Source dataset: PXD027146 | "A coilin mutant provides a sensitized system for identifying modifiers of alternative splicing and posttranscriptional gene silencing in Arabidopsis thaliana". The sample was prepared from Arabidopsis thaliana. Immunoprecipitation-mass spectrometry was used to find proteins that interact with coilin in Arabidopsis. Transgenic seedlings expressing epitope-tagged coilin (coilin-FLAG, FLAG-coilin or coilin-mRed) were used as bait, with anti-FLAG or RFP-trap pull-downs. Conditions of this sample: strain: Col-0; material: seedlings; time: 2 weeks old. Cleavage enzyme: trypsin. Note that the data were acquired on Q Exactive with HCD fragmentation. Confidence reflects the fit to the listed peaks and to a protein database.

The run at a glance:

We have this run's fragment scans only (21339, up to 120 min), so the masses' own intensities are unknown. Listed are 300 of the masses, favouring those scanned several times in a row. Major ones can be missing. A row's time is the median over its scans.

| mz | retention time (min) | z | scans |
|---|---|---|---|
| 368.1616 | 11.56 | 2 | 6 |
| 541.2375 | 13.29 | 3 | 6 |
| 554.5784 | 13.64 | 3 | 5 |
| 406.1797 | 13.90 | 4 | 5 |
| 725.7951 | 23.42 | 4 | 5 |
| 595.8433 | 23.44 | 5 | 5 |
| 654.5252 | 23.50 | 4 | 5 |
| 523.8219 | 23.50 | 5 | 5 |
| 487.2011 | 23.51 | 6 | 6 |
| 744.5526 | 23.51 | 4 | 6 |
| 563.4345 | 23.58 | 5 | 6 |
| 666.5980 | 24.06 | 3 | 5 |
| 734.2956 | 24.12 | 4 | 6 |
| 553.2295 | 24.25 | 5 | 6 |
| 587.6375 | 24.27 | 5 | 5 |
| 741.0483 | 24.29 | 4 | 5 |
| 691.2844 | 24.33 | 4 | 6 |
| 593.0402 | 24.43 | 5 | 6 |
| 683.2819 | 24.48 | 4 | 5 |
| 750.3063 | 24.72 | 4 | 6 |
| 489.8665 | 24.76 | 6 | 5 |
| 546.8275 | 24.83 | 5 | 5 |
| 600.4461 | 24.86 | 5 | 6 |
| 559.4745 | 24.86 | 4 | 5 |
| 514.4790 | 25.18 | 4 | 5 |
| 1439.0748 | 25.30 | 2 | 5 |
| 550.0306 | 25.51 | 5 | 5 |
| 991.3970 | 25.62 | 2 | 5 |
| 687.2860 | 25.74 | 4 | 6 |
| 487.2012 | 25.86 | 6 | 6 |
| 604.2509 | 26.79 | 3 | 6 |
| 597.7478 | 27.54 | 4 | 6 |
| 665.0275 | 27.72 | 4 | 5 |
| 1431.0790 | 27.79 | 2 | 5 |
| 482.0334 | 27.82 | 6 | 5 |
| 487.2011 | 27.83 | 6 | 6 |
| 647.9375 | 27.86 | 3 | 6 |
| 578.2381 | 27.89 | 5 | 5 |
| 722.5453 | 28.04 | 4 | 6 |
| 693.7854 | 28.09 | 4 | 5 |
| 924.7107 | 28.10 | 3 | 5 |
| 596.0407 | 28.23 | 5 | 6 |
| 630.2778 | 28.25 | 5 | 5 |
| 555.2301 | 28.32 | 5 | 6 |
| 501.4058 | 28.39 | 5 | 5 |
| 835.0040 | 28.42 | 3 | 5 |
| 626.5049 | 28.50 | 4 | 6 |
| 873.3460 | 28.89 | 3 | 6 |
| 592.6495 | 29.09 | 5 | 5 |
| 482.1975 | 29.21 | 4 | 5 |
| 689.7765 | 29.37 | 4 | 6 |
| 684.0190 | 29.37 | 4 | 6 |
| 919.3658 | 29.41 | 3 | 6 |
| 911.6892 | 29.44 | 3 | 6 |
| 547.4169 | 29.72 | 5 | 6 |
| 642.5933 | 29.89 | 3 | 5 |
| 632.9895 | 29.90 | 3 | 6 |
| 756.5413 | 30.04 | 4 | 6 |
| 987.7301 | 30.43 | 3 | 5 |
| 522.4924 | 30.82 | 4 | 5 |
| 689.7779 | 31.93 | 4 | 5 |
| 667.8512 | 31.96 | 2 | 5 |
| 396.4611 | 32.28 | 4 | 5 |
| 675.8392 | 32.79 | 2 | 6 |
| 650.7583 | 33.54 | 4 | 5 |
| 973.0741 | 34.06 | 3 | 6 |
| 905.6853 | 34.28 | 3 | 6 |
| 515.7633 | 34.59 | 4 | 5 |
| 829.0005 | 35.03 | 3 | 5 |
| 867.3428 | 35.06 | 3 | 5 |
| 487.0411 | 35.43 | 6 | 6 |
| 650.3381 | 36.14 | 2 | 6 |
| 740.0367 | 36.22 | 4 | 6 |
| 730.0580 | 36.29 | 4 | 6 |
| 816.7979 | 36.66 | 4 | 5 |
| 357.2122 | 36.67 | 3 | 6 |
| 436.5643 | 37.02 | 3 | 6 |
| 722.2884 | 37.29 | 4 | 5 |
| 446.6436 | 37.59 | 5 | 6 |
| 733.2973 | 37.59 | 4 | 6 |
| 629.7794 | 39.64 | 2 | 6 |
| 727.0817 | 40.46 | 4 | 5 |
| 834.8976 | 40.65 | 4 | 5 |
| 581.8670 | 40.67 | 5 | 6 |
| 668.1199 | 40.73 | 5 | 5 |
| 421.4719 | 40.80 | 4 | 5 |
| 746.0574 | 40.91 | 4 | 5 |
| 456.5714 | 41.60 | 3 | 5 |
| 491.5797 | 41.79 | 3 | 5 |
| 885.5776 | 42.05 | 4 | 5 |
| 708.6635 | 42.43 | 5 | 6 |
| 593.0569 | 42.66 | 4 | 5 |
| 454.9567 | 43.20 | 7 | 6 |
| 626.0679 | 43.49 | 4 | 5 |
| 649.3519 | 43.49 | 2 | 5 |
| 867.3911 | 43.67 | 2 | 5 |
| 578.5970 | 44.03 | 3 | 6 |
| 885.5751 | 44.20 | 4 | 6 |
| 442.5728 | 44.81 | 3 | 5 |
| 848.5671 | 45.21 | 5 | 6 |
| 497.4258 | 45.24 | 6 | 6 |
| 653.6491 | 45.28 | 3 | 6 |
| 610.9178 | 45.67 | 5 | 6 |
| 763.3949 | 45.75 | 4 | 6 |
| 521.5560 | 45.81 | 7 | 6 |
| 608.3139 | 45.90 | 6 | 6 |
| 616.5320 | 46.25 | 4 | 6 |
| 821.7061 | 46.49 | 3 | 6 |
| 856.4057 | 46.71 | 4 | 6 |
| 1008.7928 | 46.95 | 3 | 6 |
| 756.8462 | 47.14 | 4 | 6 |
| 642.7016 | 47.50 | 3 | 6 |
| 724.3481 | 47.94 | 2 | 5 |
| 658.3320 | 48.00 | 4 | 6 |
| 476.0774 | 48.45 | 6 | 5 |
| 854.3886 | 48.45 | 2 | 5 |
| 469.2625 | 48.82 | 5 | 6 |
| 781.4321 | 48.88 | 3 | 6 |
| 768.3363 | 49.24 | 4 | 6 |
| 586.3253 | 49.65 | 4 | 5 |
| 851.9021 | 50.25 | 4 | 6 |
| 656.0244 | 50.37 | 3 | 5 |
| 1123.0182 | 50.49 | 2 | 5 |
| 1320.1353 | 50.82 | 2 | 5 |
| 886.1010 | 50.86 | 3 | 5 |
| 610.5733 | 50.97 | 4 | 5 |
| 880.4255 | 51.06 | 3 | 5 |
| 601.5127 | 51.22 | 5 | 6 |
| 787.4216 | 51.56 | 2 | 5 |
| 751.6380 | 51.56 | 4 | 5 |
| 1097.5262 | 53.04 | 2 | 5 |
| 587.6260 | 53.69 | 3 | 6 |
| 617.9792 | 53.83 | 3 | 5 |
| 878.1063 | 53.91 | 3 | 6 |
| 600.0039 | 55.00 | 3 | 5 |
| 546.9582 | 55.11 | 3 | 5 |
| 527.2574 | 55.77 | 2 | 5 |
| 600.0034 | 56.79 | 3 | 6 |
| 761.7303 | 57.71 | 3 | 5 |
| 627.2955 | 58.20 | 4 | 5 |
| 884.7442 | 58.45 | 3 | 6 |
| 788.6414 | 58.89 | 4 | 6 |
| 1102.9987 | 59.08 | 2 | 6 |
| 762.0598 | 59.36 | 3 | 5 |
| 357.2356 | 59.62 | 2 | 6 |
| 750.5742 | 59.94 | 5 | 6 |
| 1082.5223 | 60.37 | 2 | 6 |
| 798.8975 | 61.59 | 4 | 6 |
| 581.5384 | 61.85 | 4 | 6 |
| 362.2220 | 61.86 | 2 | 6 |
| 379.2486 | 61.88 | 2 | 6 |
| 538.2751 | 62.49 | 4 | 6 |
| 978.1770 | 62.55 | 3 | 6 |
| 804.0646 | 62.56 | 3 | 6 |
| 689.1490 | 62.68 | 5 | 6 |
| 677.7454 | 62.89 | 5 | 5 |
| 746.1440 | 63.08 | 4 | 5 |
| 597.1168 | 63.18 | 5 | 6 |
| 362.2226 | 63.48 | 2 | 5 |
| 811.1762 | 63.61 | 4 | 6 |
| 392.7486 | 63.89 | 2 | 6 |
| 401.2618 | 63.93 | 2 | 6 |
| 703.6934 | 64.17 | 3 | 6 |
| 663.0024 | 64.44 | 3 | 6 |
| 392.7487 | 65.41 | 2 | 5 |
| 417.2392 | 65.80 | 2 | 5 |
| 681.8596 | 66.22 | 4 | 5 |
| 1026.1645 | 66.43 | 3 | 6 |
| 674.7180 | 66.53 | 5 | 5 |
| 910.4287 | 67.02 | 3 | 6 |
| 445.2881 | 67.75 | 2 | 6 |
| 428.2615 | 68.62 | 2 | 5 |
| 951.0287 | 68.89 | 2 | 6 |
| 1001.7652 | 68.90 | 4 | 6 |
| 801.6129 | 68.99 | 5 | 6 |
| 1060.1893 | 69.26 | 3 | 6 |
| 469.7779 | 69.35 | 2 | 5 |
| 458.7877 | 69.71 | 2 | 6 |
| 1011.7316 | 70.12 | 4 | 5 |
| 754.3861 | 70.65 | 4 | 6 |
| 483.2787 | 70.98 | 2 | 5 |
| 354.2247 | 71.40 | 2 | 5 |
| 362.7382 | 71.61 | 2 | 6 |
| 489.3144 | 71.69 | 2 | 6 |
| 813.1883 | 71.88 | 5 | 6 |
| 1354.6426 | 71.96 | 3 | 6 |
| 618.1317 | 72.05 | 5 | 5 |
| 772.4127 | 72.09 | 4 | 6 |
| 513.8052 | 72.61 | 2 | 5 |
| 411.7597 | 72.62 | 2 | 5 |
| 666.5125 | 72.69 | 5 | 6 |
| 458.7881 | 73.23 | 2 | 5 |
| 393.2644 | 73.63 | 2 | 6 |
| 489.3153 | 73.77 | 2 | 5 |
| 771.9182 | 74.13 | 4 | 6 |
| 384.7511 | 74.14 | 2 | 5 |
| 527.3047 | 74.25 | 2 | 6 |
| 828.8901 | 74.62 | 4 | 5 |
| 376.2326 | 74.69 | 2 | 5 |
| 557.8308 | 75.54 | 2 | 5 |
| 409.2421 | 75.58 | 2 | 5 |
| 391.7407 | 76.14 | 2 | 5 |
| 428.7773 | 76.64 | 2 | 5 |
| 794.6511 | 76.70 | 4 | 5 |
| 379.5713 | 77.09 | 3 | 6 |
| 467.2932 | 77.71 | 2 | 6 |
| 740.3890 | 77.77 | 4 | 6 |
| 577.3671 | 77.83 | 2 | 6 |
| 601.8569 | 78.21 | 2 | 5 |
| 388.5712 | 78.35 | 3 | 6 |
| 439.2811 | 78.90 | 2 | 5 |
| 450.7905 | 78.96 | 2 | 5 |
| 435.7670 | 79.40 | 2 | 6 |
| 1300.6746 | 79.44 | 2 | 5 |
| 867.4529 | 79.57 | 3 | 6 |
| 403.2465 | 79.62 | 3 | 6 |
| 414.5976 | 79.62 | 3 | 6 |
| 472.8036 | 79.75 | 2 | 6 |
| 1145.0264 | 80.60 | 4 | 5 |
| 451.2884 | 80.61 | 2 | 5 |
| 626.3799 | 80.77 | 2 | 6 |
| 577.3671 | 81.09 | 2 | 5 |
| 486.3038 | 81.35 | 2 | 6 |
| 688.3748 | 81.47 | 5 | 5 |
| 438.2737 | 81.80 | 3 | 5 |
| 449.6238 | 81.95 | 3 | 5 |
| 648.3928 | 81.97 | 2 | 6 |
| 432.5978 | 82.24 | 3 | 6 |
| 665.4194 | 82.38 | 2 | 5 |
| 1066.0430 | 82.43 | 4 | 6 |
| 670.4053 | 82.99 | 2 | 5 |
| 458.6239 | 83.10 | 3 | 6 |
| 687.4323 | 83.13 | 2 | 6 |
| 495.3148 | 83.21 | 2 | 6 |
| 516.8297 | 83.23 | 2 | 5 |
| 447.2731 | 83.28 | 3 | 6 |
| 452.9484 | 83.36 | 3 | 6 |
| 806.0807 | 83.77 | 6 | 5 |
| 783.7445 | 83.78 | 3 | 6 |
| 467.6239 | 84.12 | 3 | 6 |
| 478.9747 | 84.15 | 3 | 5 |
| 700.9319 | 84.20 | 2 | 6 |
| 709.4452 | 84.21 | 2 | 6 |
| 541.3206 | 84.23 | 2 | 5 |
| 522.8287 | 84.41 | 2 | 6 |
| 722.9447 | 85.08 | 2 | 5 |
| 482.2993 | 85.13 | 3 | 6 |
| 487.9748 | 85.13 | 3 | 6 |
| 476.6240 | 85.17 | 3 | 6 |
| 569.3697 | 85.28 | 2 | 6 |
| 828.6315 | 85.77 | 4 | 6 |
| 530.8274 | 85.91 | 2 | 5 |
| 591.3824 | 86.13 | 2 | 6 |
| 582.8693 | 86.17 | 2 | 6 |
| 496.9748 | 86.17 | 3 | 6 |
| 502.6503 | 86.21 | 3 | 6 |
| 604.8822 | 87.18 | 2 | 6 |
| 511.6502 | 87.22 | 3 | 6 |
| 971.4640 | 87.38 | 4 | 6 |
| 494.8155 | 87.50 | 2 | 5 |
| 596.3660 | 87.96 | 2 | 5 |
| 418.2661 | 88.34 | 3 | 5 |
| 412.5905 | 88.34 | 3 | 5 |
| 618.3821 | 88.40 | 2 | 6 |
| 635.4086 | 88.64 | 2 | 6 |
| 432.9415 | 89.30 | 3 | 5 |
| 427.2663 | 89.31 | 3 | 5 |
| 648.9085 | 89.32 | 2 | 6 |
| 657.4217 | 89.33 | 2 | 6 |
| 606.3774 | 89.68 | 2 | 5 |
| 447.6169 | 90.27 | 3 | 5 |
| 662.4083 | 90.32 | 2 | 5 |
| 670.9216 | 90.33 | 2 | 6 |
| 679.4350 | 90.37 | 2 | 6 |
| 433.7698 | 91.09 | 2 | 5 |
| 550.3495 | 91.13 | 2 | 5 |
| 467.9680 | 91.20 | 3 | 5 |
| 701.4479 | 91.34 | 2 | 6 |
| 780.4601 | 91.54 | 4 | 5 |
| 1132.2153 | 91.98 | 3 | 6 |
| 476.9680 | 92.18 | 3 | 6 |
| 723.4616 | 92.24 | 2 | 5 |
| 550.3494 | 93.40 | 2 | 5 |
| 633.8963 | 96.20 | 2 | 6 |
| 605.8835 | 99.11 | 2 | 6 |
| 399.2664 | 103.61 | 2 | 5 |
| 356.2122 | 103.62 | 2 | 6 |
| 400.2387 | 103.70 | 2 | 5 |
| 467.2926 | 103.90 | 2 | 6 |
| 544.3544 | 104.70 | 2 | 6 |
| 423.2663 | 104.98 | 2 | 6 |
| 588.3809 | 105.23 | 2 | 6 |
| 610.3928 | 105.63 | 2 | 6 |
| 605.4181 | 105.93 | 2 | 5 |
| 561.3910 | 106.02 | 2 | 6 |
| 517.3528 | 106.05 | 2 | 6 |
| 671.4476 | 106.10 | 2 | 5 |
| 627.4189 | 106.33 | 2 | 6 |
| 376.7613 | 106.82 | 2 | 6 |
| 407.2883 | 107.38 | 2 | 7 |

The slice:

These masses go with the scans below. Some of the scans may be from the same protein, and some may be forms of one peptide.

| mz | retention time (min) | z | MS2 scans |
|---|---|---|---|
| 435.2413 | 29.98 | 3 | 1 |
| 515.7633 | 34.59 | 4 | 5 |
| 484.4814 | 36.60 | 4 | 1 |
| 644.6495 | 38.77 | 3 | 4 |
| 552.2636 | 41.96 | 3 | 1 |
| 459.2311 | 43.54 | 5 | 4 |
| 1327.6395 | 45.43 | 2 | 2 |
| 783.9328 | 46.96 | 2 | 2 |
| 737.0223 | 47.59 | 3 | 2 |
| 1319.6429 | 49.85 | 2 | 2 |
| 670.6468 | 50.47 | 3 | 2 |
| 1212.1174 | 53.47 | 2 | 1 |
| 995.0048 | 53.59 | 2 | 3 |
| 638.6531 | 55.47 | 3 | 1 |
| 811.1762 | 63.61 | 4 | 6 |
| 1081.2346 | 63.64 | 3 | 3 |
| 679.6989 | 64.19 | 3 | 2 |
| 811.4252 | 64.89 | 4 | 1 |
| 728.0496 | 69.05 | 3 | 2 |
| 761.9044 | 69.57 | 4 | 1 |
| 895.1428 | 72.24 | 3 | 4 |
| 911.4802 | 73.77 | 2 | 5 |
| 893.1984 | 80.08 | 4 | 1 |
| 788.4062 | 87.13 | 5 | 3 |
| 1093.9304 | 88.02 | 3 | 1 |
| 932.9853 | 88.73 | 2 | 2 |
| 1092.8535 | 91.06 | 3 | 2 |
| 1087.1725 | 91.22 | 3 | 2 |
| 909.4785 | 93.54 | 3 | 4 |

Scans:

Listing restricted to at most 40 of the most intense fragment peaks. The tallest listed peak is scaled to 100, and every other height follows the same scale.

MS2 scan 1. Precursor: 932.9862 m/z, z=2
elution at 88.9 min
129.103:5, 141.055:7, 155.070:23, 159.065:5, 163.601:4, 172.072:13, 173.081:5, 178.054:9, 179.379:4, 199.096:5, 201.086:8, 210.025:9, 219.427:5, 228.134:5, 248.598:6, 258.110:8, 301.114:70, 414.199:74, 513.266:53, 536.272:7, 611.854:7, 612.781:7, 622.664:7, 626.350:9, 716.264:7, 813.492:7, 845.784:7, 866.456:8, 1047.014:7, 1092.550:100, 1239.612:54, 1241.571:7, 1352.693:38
Top hit: [Carbamyl]-GAELVLFPEGFIGGYPR (low)
What each peak is: 172.07 is b2; 201.09 is int AE; 228.13 is int IGG; 301.11 is b3; 414.20 is b4; 513.27 is b5; 626.35 is b6; 866.46 is y8; 1092.55 is y10; 1239.61 is y11; 1352.69 is y12

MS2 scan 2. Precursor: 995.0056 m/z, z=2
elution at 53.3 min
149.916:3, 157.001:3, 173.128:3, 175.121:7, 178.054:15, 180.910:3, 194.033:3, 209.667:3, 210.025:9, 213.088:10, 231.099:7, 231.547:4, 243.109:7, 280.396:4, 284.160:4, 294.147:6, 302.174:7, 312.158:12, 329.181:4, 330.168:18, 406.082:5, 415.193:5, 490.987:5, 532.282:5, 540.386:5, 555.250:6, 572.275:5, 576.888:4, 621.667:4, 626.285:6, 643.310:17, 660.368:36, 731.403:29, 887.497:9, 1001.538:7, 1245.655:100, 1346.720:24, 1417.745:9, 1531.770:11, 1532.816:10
Top hit: [Acetyl]-STVQNATPFNGVAPSTTVR (high)
What each peak is: 175.12 is y1; 213.09 is b2-H2O; 231.10 is b2; 243.11 is int QN; 302.17 is a3; 312.16 is b3-H2O; 329.18 is int TVQ; 330.17 is b3; 415.19 is int QNAT; 555.25 is b5-NH3; 572.28 is b5; 626.29 is b6-NH3; 643.31 is b6; 660.37 is y6; 731.40 is y7; 887.50 is y9; 1001.54 is y10; 1245.66 is y12; 1346.72 is y13; 1417.75 is y14; 1531.77 is y15

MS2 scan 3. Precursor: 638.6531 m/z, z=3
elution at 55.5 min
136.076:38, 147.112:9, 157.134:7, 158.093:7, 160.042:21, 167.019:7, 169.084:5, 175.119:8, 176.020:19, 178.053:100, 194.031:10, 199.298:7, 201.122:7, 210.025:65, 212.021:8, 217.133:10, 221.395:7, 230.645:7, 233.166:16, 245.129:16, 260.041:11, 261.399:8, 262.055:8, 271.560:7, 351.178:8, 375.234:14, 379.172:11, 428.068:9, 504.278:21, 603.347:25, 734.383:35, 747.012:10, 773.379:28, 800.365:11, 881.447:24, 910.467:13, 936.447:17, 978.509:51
Top hit: SDQSNKIYPFMVELSR (high)
What each peak is: 136.08 is Imm-Y; 158.09 is y1-NH3; 175.12 is y1; 201.12 is int LS; 245.13 is y2-NH3; 375.23 is y3; 504.28 is y4; 603.35 is y5; 734.38 is y6; 773.38 is b7; 881.45 is y7; 936.45 is b8; 978.51 is y8

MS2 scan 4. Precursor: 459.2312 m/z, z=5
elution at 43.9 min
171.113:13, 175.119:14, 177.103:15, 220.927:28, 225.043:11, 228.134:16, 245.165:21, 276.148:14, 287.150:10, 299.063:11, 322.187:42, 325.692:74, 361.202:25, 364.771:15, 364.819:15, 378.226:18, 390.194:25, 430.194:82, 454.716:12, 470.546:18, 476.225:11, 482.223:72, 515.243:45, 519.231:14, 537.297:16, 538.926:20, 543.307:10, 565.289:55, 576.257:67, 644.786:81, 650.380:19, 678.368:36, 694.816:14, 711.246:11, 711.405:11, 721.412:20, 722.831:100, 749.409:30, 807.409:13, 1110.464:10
Top hit: GFRFGLAVGVHNEEGRDEFR (high)
What each peak is: 171.11 is int GL; 175.12 is y1; 177.10 is a2; 228.13 is int AVG; 322.19 is y2; 361.20 is b3; 390.19 is y6(2+); 430.19 is y10(3+); 454.72 is y7(2+); 482.22 is y12(3+); 515.24 is y13(3+); 519.23 is y8(2+); 538.93 is y14(3+); 565.29 is b5; 576.26 is y9(2+); 644.79 is y10(2+); 650.38 is a6; 678.37 is b6; 721.41 is a7; 722.83 is y12(2+); 749.41 is b7

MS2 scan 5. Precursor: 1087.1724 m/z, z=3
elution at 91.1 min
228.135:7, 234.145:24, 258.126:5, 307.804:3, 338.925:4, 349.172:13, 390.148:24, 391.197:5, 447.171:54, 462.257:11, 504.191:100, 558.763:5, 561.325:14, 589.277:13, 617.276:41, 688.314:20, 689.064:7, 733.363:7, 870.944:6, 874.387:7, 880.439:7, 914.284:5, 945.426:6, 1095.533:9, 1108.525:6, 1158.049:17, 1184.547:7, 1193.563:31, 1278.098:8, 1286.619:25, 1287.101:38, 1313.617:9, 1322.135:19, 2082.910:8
Top hit: C[Pyro-carbamidomethyl]FVGGLAWATNDEDLQRTFSQFGDVIDSK (medium)
What each peak is: 228.14 is int GGL; 234.15 is y2; 258.13 is int AW; 349.17 is y3; 390.15 is b3; 447.17 is b4; 462.26 is y4; 504.19 is b5; 561.33 is y5; 589.28 is a6; 617.28 is b6; 688.31 is b7; 870.94 is y15(2+); 874.39 is b8; 880.44 is y8; 945.43 is b9; 1095.53 is y10; 1158.05 is y20(2+); 1184.55 is y21-H2O(2+); 1193.56 is y21(2+); 1278.10 is y22-NH3(2+); 1313.62 is y23-NH3(2+); 1322.14 is y23(2+)

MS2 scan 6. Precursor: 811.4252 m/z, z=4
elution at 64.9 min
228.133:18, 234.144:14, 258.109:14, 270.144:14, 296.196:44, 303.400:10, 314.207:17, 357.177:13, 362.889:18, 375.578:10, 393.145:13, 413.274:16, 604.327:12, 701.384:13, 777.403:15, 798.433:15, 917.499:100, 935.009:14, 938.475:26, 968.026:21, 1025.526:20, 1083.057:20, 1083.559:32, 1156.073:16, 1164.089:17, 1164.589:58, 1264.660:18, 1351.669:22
Top hit: VTIVQSSTVYNDTPATIDKAEKYIVEAASK isolated at M+1 (low) or VTIVQSSTVYN[Deamidated]DTPATIDKAEKYIVEAASK (low)
What each peak is for the first candidate: 228.13 is int VQ; 234.14 is y2; 270.14 is int TPA; 296.20 is b3-H2O; 314.21 is b3; 413.27 is b4; 604.33 is y6; 798.43 is b8-H2O; 917.50 is y17(2+); 968.03 is y18(2+); 1025.53 is y19(2+); 1164.09 is y21(2+); 1164.59 is y21(2+) 13C

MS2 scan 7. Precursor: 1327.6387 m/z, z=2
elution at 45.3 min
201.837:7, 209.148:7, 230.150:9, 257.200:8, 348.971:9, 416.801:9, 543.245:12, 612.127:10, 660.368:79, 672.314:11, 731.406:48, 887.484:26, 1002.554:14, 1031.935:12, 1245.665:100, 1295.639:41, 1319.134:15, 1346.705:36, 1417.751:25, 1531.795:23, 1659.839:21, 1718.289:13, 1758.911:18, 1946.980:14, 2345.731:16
Relative to scan 2, the neutral mass is about 665.27 Da heavier. Recurring here: that scan's y6, y7, y9, y12, y13, y14 and y15.
Top hit: [Acetyl]-SSTKDM[Oxidation]STVQNATPFNGVAPSTTVR (fairly high)
What each peak is: 230.15 is int TK; 543.25 is b5-H2O; 660.37 is y6; 731.41 is y7; 887.48 is y9; 1245.67 is y12; 1295.64 is prec-CH4SO(2+); 1319.13 is prec-NH3(2+); 1346.71 is y13; 1417.75 is y14; 1531.80 is y15; 1659.84 is y16; 1758.91 is y17; 1946.98 is y19

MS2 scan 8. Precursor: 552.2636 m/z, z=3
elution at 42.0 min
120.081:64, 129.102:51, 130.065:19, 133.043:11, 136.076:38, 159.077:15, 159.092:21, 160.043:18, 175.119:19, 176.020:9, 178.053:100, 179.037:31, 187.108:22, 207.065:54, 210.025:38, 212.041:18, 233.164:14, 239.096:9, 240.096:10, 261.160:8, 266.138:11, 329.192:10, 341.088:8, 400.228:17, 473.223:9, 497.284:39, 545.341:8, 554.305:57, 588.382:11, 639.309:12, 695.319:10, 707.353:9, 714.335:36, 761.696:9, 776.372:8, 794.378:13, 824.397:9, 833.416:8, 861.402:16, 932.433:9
Top hit: SKYGWTAFC[Carbamidomethyl]GPAGPR (high)
What each peak is: 120.08 is Imm-F; 133.04 is Imm-C(cam); 136.08 is Imm-Y; 159.09 is Imm-W; 175.12 is y1; 329.19 is y3; 400.23 is y4; 497.28 is y5; 554.31 is y6; 714.34 is y7; 776.37 is b7-H2O; 794.38 is b7; 861.40 is y8; 932.43 is y9

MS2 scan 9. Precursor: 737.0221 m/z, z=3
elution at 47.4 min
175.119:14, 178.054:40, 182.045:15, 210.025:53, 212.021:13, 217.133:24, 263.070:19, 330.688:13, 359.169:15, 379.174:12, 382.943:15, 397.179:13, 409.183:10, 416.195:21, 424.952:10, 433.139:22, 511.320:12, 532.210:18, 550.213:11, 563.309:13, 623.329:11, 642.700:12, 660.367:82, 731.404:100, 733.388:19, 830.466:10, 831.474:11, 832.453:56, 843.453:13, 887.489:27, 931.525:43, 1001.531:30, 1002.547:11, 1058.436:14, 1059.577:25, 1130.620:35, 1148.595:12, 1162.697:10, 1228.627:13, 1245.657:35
Relative to scan 7, the neutral mass is about 445.22 Da lighter. Recurring here: scan 7's y6, y7, y9 and y12.
Top hit: DM[Oxidation]STVQNATPFNGVAPSTTVR (high)
What each peak is: 175.12 is y1; 263.07 is b2; 330.69 is y6(2+); 359.17 is int PFN; 433.14 is b4-H2O; 532.21 is b5-H2O; 550.21 is b5; 563.31 is y5; 623.33 is y12(2+); 660.37 is y6; 731.40 is y7; 830.47 is y8; 831.47 is y8 13C; 887.49 is y9; 1001.53 is y10; 1148.60 is y11; 1228.63 is y12-NH3; 1245.66 is y12

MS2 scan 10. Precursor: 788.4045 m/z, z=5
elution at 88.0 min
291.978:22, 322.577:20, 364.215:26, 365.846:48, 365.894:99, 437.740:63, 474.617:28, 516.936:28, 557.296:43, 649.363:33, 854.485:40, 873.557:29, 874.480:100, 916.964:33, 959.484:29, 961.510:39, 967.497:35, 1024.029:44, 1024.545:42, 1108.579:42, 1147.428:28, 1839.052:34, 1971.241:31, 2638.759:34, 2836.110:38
Top hit: KNHVYLVMGAIEKEGYTLYC[Carbamidomethyl]TVLFFSPQGQFLGK (fairly high)
What each peak is: 437.74 is y8(2+); 557.30 is b10(2+); 649.36 is y6; 854.49 is b7; 874.48 is y8; 916.96 is b16(2+); 961.51 is y9; 967.50 is b17(2+); 1024.03 is b18(2+); 1024.55 is b9-H2O; 1108.58 is y10

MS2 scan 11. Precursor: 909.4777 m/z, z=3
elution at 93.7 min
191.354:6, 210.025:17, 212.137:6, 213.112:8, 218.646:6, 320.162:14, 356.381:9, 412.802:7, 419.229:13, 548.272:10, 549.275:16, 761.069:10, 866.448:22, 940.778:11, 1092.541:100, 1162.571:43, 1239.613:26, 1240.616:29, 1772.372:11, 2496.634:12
Top hit: [Carbamyl]-YIVEAASKGAELVLFPEGFIGGYPR (low)
What each peak is: 320.16 is b2; 419.23 is b3; 548.27 is b4; 549.28 is y5; 866.45 is y8; 1092.54 is y10; 1162.57 is b11; 1239.61 is y11; 1240.62 is y11 13C

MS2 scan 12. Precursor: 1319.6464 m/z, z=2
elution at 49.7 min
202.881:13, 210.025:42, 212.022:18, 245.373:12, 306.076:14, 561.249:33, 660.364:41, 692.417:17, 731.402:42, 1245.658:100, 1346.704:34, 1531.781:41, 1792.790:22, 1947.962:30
Against scan 7, this peptide measures about 15.98 Da lighter. Recurring here: that scan's y6, y7, y12, y13 and y15.
Top hit: [Acetyl]-SSTKDMSTVQNATPFNGVAPSTTVR (fairly high)
What each peak is: 561.25 is b5; 660.36 is y6; 731.40 is y7; 1245.66 is y12; 1346.70 is y13; 1531.78 is y15

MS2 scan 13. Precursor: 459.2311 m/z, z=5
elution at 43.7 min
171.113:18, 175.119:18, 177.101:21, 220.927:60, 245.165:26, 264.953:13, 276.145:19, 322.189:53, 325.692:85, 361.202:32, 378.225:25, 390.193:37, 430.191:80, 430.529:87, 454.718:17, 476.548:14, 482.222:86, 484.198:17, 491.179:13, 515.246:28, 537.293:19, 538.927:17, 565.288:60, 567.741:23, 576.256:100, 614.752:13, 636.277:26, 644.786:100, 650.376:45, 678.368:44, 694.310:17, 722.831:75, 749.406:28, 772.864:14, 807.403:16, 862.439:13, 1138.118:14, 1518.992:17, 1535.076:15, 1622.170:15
The same precursor as scan 4 and at about the same time. Shared peaks include scan 4's y7(2+), y9(2+), y10(2+), y10(3+), y12(2+), y12(3+), y13(3+) and y14(3+).
Top hit: GFRFGLAVGVHNEEGRDEFR (high)
What each peak is: 171.11 is int GL; 175.12 is y1; 177.10 is a2; 322.19 is y2; 361.20 is b3; 390.19 is y6(2+); 430.19 is y10(3+); 430.53 is y10(3+) 13C; 454.72 is y7(2+); 482.22 is y12(3+); 515.25 is y13(3+); 537.29 is a5; 538.93 is y14(3+); 565.29 is b5; 567.74 is y9-NH3(2+); 576.26 is y9(2+); 636.28 is y10-NH3(2+); 644.79 is y10(2+); 650.38 is a6; 678.37 is b6; 694.31 is y11(2+); 722.83 is y12(2+); 749.41 is b7

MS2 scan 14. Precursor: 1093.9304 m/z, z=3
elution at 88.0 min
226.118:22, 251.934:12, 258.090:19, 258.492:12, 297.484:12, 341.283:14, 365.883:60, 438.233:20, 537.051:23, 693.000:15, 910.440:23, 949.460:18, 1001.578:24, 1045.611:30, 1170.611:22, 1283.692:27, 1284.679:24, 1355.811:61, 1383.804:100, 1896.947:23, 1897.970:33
Top hit: ALRELLFTTPGALPC[Carbamidomethyl]LSGVILFEETLYQK (low)
What each peak is: 226.12 is int PGA; 258.09 is int PC[Carbamidomethyl]; 438.23 is y3; 910.44 is y7; 1045.61 is b9; 1170.61 is y9; 1283.69 is y10; 1355.81 is a13; 1383.80 is b13; 1896.95 is y16

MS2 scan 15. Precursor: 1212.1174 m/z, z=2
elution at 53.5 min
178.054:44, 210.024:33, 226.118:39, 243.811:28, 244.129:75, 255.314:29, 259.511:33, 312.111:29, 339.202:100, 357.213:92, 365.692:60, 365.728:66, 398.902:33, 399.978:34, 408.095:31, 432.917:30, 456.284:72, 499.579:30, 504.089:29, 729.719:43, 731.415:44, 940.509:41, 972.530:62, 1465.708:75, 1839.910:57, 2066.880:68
Top hit: [Carbamyl]-VTIVQSSTVYNDTPATIDKAEK (very low) or [Carbamyl]-VTIVQSSTVYNDTPATLDKAEK (very low)
What each peak is for the first candidate: 226.12 is b2-H2O; 244.13 is b2; 339.20 is b3-H2O; 357.21 is b3; 456.28 is b4; 940.51 is b9-H2O; 972.53 is y9; 1465.71 is y13; 1839.91 is y17

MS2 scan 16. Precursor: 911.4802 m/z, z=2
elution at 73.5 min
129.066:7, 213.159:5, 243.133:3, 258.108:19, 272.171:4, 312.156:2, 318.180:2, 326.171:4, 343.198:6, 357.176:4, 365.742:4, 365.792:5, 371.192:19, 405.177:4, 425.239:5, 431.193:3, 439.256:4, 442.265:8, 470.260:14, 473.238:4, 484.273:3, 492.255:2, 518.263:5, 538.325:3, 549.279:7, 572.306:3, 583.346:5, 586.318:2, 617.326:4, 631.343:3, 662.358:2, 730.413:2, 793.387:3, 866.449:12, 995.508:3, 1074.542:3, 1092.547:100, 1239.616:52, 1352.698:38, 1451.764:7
Top hit: GAELVLFPEGFIGGYPR (high)
What each peak is: 129.07 is b2; 213.16 is int LV; 243.13 is int EL; 258.11 is b3; 272.17 is y2; 318.18 is int GFI; 343.20 is a4; 371.19 is b4; 431.19 is int FPEG; 442.27 is a5; 470.26 is b5; 492.26 is y4; 549.28 is y5; 583.35 is b6; 662.36 is y6; 730.41 is b7; 866.45 is y8; 1074.54 is y10-H2O; 1092.55 is y10; 1239.62 is y11; 1352.70 is y12; 1451.76 is y13

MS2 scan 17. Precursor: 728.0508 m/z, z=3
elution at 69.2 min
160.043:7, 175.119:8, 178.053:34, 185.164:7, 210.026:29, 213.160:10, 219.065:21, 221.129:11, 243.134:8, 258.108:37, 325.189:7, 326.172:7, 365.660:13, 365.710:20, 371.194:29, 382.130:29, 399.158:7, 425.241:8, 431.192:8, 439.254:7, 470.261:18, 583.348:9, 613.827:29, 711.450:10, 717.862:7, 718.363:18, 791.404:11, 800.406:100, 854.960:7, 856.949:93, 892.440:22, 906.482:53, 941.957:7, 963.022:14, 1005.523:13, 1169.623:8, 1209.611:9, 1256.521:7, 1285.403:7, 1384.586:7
Against scan 16, the neutral mass is about 360.18 Da heavier. The peaks in common include scan 16's b3, b4, b5 and b6.
Top hit: GAELVLFPEGFIGGYPRGFR (fairly high)
What each peak is: 175.12 is y1; 185.16 is int LV-CO; 213.16 is int LV; 243.13 is int EL; 258.11 is b3; 371.19 is b4; 431.19 is int FPEG; 470.26 is b5; 583.35 is b6; 613.83 is y11(2+); 717.86 is y13-H2O(2+); 718.36 is y13-NH3(2+); 791.40 is y14-H2O(2+); 800.41 is y14(2+); 856.95 is y15(2+); 892.44 is y8-NH3; 906.48 is y16(2+); 963.02 is y17(2+); 1005.52 is y9-NH3; 1169.62 is y10; 1209.61 is y11-NH3

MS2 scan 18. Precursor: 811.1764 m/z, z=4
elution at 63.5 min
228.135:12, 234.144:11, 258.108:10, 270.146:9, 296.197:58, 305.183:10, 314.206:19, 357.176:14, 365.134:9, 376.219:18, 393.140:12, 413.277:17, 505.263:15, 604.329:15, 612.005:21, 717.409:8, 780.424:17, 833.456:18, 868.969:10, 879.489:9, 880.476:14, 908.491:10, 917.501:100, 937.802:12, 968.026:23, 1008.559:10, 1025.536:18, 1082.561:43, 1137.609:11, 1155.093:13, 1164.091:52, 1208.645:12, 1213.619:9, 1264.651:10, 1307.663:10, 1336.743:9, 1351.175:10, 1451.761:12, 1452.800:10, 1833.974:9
Top hit: VTIVQSSTVYNDTPATIDKAEKYIVEAASK (high)
What each peak is: 228.14 is int VQ; 234.14 is y2; 270.15 is int TPA; 296.20 is b3-H2O; 305.18 is y3; 314.21 is b3; 376.22 is y4; 393.14 is int YND; 413.28 is b4; 505.26 is y5; 604.33 is y6; 612.01 is y17(3+); 717.41 is y7; 833.46 is y15(2+); 868.97 is y16(2+); 880.48 is y8; 908.49 is y17-H2O(2+); 917.50 is y17(2+); 968.03 is y18(2+); 1008.56 is y9; 1025.54 is y19(2+); 1082.56 is y20(2+); 1137.61 is y10; 1155.09 is y21-H2O(2+); 1164.09 is y21(2+); 1208.65 is y11; 1213.62 is y22(2+); 1307.66 is b12; 1336.74 is y12; 1351.18 is y25(2+); 1451.76 is y13; 1833.97 is y17

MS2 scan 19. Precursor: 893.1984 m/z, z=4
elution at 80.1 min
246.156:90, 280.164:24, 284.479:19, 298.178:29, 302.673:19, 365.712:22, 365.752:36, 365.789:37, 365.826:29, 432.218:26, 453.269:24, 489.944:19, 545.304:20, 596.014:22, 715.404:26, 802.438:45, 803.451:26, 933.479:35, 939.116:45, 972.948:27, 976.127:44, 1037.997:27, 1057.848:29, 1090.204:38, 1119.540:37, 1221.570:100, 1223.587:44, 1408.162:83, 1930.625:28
Top hit: ITSPLLEPSSVEKIMEIDDHIGC[Carbamidomethyl]AMSGLIADAR isolated at M+1 (fairly high)
What each peak is: 246.16 is y2; 432.22 is y4; 453.27 is int PLLE; 545.30 is y5; 715.40 is y7; 802.44 is y8; 933.48 is y9; 939.12 is y26(3+); 1221.57 is y12; 1408.16 is y26(2+)

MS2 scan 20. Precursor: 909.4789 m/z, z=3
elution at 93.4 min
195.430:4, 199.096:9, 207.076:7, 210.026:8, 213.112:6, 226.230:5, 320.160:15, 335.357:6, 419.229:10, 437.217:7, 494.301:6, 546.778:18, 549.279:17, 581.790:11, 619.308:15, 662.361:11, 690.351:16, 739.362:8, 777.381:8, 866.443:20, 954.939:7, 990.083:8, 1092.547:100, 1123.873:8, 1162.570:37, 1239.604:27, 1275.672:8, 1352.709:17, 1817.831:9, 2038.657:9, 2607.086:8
Relative to scan 16, the neutral mass is about 904.47 Da heavier. Shared peaks include scan 16's y5, y6, y8, y10, y11 and y12. Shifted by that mass: scan 16's b3 to 1162.57 (b11 here), b4 to 1275.67 (b12 here).
Top hit: [Carbamyl]-YIVEAASKGAELVLFPEGFIGGYPR (fairly high)
What each peak is: 207.08 is b1; 320.16 is b2; 419.23 is b3; 546.78 is y10(2+); 549.28 is y5; 581.79 is b11(2+); 619.31 is b5; 662.36 is y6; 690.35 is b6; 777.38 is b7; 866.44 is y8; 1092.55 is y10; 1162.57 is b11; 1239.60 is y11; 1275.67 is b12; 1352.71 is y12

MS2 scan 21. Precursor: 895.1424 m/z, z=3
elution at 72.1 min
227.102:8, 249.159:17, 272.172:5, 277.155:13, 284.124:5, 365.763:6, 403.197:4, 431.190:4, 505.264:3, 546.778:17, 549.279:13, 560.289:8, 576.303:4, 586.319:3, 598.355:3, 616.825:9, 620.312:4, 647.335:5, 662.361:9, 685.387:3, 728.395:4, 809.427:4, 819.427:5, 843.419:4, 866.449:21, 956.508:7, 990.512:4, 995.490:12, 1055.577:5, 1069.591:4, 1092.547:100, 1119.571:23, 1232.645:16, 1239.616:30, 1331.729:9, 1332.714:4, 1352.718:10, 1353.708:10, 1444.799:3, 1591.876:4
Compared with scan 20, the neutral mass is about 43.01 Da lighter. Recurring here: scan 20's y5, y6, y8, y10, y10(2+), y11 and y12. Shifted by that mass, divided by the ion's charge: that scan's b2 to 277.16, b5 to 576.30, b6 to 647.34, b11 to 1119.57, b11(2+) to 560.29.
Top hit: YIVEAASKGAELVLFPEGFIGGYPR (high)
What each peak is: 227.10 is int PE; 249.16 is a2; 272.17 is y2; 277.16 is b2; 284.12 is int PEG; 431.19 is int FPEG; 505.26 is b4; 546.78 is y10(2+); 549.28 is y5; 560.29 is b11(2+); 576.30 is b5; 616.83 is b12(2+); 620.31 is y11(2+); 647.34 is b6; 662.36 is y6; 809.43 is y7; 866.45 is y8; 990.51 is b10; 995.49 is y9; 1092.55 is y10; 1119.57 is b11; 1232.65 is b12; 1239.62 is y11; 1331.73 is b13; 1352.72 is y12; 1444.80 is b14; 1591.88 is b15

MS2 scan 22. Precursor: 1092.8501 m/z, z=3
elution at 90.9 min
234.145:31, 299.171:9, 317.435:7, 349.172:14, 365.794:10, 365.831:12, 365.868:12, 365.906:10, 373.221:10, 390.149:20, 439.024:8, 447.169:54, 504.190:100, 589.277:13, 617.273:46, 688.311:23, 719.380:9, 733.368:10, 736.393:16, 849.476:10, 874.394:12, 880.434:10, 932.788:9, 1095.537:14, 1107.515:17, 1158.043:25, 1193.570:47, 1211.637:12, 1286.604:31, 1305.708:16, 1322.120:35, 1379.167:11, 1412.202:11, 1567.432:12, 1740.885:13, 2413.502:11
Top hit: C[Carbamidomethyl]FVGGLAWATNDEDLQRTFSQFGDVIDSK (fairly high)
What each peak is: 234.15 is y2; 299.17 is int GGLA; 349.17 is y3; 733.37 is y7; 880.43 is y8; 1095.54 is y10; 1107.52 is y19(2+); 1158.04 is y20(2+); 1193.57 is y21(2+); 1286.60 is y22(2+); 1322.12 is y23(2+); 1740.89 is y15

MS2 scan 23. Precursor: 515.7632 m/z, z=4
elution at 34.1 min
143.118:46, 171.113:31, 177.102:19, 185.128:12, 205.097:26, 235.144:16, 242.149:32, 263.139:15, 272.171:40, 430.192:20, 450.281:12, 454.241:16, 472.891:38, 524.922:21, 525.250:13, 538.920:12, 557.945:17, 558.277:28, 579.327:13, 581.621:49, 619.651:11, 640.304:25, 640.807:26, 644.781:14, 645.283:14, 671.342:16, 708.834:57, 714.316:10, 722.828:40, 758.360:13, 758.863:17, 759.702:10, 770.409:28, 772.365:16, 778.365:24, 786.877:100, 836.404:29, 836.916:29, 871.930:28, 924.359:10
Top hit: FGLAVGVHNEEGRDEFRK (high)
What each peak is: 143.12 is int GL-CO; 171.11 is int GL; 177.10 is a2; 185.13 is int LA; 205.10 is b2; 242.15 is int GLA; 450.28 is y3; 454.24 is y7(2+); 472.89 is y11(3+); 524.92 is y13(3+); 557.95 is y14(3+); 558.28 is y14(3+) 13C; 579.33 is y4; 581.62 is y15(3+); 640.30 is y10(2+); 640.81 is y10(2+) 13C; 708.83 is y11(2+); 758.36 is y12(2+); 758.86 is y12(2+) 13C; 778.37 is y13-NH3(2+); 786.88 is y13(2+); 836.40 is y14(2+); 871.93 is y15(2+)

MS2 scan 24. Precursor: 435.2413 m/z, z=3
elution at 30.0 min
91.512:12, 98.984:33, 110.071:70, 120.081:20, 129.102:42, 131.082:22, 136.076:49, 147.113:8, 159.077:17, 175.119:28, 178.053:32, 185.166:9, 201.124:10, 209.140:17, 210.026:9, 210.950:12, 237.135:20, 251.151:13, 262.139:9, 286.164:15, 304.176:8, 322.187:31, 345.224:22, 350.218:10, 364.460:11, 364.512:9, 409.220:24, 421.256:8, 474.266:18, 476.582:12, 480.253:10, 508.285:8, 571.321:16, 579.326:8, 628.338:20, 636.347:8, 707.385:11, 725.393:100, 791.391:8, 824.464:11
Top hit: ASAIHVPGPEVAR (high)
What each peak is: 110.07 is Imm-H; 131.08 is a2; 159.08 is b2; 175.12 is y1; 209.14 is int HV-CO; 237.14 is int HV; 251.15 is int IH; 286.16 is y5(2+); 322.19 is int AIH; 345.22 is y3; 350.22 is int IHV; 409.22 is int SAIH; 421.26 is int AIHV; 474.27 is y4; 480.25 is b5; 571.32 is y5; 579.33 is b6; 628.34 is y6; 707.39 is y7-H2O; 725.39 is y7; 824.46 is y8

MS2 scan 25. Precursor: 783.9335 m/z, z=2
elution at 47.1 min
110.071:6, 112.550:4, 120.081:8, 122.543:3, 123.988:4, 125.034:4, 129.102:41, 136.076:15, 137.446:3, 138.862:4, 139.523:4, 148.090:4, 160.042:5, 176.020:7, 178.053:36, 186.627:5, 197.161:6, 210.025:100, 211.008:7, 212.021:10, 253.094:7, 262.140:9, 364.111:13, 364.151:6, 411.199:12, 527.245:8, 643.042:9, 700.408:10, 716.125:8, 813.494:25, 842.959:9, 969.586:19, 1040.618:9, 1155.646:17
Top hit: [Gln->pyro-Glu]-QATKDAGVIAGLNVAR (fairly high)
What each peak is: 527.25 is b5; 700.41 is y7; 813.49 is y8; 969.59 is y10; 1040.62 is y11; 1155.65 is y12

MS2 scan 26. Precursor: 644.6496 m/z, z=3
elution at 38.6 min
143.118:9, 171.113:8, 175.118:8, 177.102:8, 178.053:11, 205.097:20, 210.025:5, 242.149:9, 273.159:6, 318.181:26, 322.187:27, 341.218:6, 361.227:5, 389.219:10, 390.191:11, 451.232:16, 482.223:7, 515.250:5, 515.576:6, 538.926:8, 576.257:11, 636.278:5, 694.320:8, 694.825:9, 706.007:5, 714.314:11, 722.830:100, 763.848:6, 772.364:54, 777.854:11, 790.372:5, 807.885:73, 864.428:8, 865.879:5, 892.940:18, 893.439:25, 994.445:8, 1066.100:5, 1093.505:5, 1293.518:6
Compared with scan 23, this peptide measures about 128.10 Da lighter. The peaks in common include that scan's b2. Moved by the same mass, divided by the ion's charge: scan 23's y3 to 322.19 (y2 here), y4 to 451.23 (y3 here), y7(2+) to 390.19 (y6(2+) here), y10(2+) to 576.26 (y9(2+) here), y12(2+) to 694.32 (y11(2+) here).
Top hit: FGLAVGVHNEEGRDEFR (high)
What each peak is: 143.12 is int GL-CO; 171.11 is int GL; 175.12 is y1; 177.10 is a2; 205.10 is b2; 242.15 is int GLA; 318.18 is b3; 322.19 is y2; 341.22 is int GLAV; 389.22 is b4; 390.19 is y6(2+); 451.23 is y3; 538.93 is y14(3+); 576.26 is y9(2+); 636.28 is y10-NH3(2+); 694.32 is y11(2+); 694.83 is y11(2+) 13C; 714.31 is y12-NH3(2+); 722.83 is y12(2+); 763.85 is y13-NH3(2+); 772.36 is y13(2+); 807.89 is y14(2+); 864.43 is y15(2+); 892.94 is y16(2+); 893.44 is y16(2+) 13C

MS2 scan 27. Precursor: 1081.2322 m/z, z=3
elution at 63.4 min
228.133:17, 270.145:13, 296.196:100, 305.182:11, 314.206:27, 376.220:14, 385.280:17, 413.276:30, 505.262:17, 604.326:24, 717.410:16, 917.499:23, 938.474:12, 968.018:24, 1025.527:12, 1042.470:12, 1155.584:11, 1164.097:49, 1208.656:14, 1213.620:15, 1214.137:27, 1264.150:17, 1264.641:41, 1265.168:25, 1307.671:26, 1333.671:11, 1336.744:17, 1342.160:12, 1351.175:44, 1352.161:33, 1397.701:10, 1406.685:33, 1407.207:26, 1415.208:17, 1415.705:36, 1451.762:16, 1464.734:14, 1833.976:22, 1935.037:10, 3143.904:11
The same neutral mass as scan 18, in a different charge state and at about the same time. Shared peaks include that scan's y13, y17, y17(2+), y18(2+), y19(2+), y21(2+), y22(2+) and y25(2+).
Top hit: VTIVQSSTVYNDTPATIDKAEKYIVEAASK (high)
What each peak is: 228.13 is int VQ; 270.15 is int TPA; 296.20 is b3-H2O; 305.18 is y3; 314.21 is b3; 376.22 is y4; 385.28 is a4; 413.28 is b4; 505.26 is y5; 604.33 is y6; 717.41 is y7; 917.50 is y17(2+); 968.02 is y18(2+); 1025.53 is y19(2+); 1155.58 is y21-NH3(2+); 1164.10 is y21(2+); 1208.66 is y11; 1213.62 is y22(2+); 1264.15 is y23(2+); 1264.64 is y23(2+) 13C; 1307.67 is b12; 1336.74 is y12; 1342.16 is y25-H2O(2+); 1351.18 is y25(2+); 1406.69 is y26-NH3(2+); 1415.21 is y26(2+); 1415.71 is y26(2+) 13C; 1451.76 is y13; 1464.73 is y27(2+); 1833.98 is y17; 1935.04 is y18

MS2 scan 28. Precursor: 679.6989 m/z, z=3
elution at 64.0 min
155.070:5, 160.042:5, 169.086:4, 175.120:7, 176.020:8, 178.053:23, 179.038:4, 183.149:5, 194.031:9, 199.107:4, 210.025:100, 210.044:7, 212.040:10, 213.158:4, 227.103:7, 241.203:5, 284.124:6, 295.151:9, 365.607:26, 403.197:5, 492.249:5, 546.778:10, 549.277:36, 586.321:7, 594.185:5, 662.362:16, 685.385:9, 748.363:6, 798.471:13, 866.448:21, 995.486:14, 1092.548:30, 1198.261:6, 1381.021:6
Relative to scan 16, the neutral mass is about 215.13 Da heavier. Recurring here: scan 16's y4, y5, y6, y8 and y10. Shifted by that mass: that scan's b4 to 586.32 (b6 here), b5 to 685.39 (b7 here), b6 to 798.47 (b8 here).
Top hit: SKGAELVLFPEGFIGGYPR (high)
What each peak is: 175.12 is y1; 199.11 is b2-NH3; 284.12 is int PEG; 492.25 is y4; 546.78 is y10(2+); 549.28 is y5; 586.32 is b6; 662.36 is y6; 685.39 is b7; 798.47 is b8; 866.45 is y8; 995.49 is y9; 1092.55 is y10

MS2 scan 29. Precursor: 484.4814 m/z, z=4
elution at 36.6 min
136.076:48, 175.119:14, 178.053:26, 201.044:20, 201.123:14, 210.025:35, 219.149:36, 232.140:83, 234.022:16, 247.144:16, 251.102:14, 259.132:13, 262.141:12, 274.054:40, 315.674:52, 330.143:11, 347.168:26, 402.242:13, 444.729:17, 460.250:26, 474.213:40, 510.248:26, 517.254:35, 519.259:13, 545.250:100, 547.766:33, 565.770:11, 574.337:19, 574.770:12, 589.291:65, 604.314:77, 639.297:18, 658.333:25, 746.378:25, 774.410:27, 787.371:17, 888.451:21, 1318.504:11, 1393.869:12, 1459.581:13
Top hit: AMRDAIEEMNGKELDGR (high)
What each peak is: 175.12 is y1; 232.14 is y2; 330.14 is y3-NH3; 347.17 is y3; 444.73 is y8(2+); 460.25 is y4; 474.21 is b4; 510.25 is y9(2+); 517.25 is a5; 545.25 is b5; 565.77 is y10-H2O(2+); 574.77 is y10(2+); 589.29 is y5; 639.30 is y11(2+); 658.33 is b6; 774.41 is y7; 787.37 is b7; 888.45 is y8

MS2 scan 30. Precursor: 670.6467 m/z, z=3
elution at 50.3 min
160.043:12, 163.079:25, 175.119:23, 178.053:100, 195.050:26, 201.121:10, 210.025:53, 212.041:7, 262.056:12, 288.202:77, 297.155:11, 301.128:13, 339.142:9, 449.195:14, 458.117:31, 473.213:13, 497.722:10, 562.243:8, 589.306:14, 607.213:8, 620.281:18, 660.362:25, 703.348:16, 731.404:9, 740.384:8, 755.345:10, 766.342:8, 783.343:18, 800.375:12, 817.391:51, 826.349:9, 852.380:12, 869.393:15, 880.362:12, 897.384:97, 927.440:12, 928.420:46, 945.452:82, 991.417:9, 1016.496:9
Top hit: ATYHFYNPAQNNWDLR (high)
What each peak is: 175.12 is y1; 288.20 is y2; 297.16 is int PAQ; 301.13 is int YH; 449.20 is b7(2+); 473.21 is b4; 497.72 is b8(2+); 562.24 is int HFYN; 589.31 is y4; 620.28 is b5; 703.35 is y5; 755.35 is a6; 783.34 is b6; 817.39 is y6; 869.39 is a7; 880.36 is b7-NH3; 897.38 is b7; 927.44 is y7-H2O; 928.42 is y7-NH3; 945.45 is y7; 1016.50 is y8

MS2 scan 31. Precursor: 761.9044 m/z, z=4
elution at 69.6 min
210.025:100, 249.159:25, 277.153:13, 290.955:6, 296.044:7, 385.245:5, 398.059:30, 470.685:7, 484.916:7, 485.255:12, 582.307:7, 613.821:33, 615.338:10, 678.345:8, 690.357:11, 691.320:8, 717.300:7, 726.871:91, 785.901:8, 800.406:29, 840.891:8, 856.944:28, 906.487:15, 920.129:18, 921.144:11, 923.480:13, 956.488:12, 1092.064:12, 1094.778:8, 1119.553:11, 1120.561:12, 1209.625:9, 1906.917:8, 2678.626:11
Top hit: YIVEAASKGAELVLFPEGFIGGYPRGFR isolated at M+1 (fairly high)
What each peak is: 249.16 is a2; 277.15 is b2; 484.92 is y13(3+); 485.26 is y13(3+) 13C; 613.82 is y11(2+); 615.34 is y5-NH3; 678.35 is y12(2+); 726.87 is y13(2+); 800.41 is y14(2+); 856.94 is y15(2+); 906.49 is y16(2+); 1119.55 is b11; 1120.56 is b11 13C; 1209.63 is y11-NH3

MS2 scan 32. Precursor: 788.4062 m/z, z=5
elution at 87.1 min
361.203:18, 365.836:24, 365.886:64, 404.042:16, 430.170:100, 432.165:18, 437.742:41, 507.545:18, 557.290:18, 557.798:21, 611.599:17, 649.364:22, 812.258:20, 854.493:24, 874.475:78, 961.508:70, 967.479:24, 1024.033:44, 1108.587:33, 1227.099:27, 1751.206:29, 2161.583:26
Same precursor as scan 10. Shared peaks include scan 10's b10(2+), b17(2+), b18(2+), y6, y8, y8(2+), y9 and y10.
Top hit: KNHVYLVMGAIEKEGYTLYC[Carbamidomethyl]TVLFFSPQGQFLGK (low)
What each peak is: 437.74 is y8(2+); 557.29 is b10(2+); 649.36 is y6; 854.49 is b7; 874.48 is y8; 961.51 is y9; 967.48 is b17(2+); 1024.03 is b18(2+); 1108.59 is y10; 1227.10 is b21-H2O(2+)

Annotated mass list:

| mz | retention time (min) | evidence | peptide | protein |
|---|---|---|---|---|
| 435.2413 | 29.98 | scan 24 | ASAIHVPGPEVAR | NIT1 |
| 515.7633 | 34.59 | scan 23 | FGLAVGVHNEEGRDEFRK | NIT1 |
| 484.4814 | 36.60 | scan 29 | AMRDAIEEMNGKELDGR | RBG8 |
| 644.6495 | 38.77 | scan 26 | FGLAVGVHNEEGRDEFR | NIT1 (or a close relative) |
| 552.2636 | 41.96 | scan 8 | SKYGWTAFC[Carbamidomethyl]GPAGPR | HEL |
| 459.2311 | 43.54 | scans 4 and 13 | GFRFGLAVGVHNEEGRDEFR | NIT1 (or a close relative) |
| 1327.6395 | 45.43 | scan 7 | [Acetyl]-SSTKDM[Oxidation]STVQNATPFNGVAPSTTVR | NIT1 |
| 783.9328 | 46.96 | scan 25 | [Gln->pyro-Glu]-QATKDAGVIAGLNVAR | BIP1 (or a close relative) |
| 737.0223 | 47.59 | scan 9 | DM[Oxidation]STVQNATPFNGVAPSTTVR | NIT1 |
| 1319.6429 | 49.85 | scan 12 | [Acetyl]-SSTKDMSTVQNATPFNGVAPSTTVR | NIT1 |
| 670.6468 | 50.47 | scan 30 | ATYHFYNPAQNNWDLR | HEL |
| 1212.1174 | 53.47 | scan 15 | [Carbamyl]-VTIVQSSTVYNDTPATIDKAEK (only a guess) | NIT1 (or a close relative), if the peptide is right |
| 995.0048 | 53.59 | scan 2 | [Acetyl]-STVQNATPFNGVAPSTTVR | NIT1 |
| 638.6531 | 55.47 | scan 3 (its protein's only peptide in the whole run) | SDQSNKIYPFMVELSR | CDSP32 (rests on one peptide) |
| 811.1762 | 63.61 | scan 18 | VTIVQSSTVYNDTPATIDKAEKYIVEAASK | NIT1 |
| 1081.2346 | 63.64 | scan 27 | VTIVQSSTVYNDTPATIDKAEKYIVEAASK | NIT1 |
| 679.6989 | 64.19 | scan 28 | SKGAELVLFPEGFIGGYPR | NIT1 |
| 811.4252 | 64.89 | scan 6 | VTIVQSSTVYNDTPATIDKAEKYIVEAASK isolated at M+1 (uncertain) | NIT1 |
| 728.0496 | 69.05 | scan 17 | GAELVLFPEGFIGGYPRGFR | NIT1 |
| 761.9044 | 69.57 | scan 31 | YIVEAASKGAELVLFPEGFIGGYPRGFR isolated at M+1 | NIT1 |
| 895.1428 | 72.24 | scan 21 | YIVEAASKGAELVLFPEGFIGGYPR | NIT1 |
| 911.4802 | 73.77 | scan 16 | GAELVLFPEGFIGGYPR | NIT1 |
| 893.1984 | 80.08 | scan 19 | ITSPLLEPSSVEKIMEIDDHIGC[Carbamidomethyl]AMSGLIADAR isolated at M+1 | PAE1 (or a close relative) |
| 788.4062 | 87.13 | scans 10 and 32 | KNHVYLVMGAIEKEGYTLYC[Carbamidomethyl]TVLFFSPQGQFLGK | NIT1 |
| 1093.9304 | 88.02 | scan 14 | ALRELLFTTPGALPC[Carbamidomethyl]LSGVILFEETLYQK (uncertain) | FBA6, if the peptide is right |
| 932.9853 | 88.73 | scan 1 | [Carbamyl]-GAELVLFPEGFIGGYPR (only a guess) | NIT1, if the peptide is right |
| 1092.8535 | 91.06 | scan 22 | C[Carbamidomethyl]FVGGLAWATNDEDLQRTFSQFGDVIDSK | RBG8 |
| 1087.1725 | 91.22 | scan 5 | C[Pyro-carbamidomethyl]FVGGLAWATNDEDLQRTFSQFGDVIDSK (uncertain) | RBG8, if the peptide is right |
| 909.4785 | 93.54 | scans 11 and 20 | [Carbamyl]-YIVEAASKGAELVLFPEGFIGGYPR | NIT1 |

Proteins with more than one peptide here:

- Scans 2, 4, 6, 7, 9, 10, 12, 13, 16, 17, 18, 20, 21, 23, 24, 26, 27, 28 and 31: 14 peptides of Nitrilase 1 (NIT1, P32961). These scans cover residues 2-94, 97-109 and 116-149 of its 346 residues. 2 of the peptides could also come from a close relative. Scans 1, 11, 15 and 32 may belong here too.
- Scans 8 and 30: 2 peptides of Hevein-like preproprotein (HEL, P43082). These scans cover residues 79-94 and 113-127 of its 212 residues.
- Scans 22 and 29: 2 peptides of Glycine-rich RNA-binding protein 8 (RBG8, Q03251). These scans cover residues 8-36 and 59-75 of its 169 residues. Scan 5 may belong here too.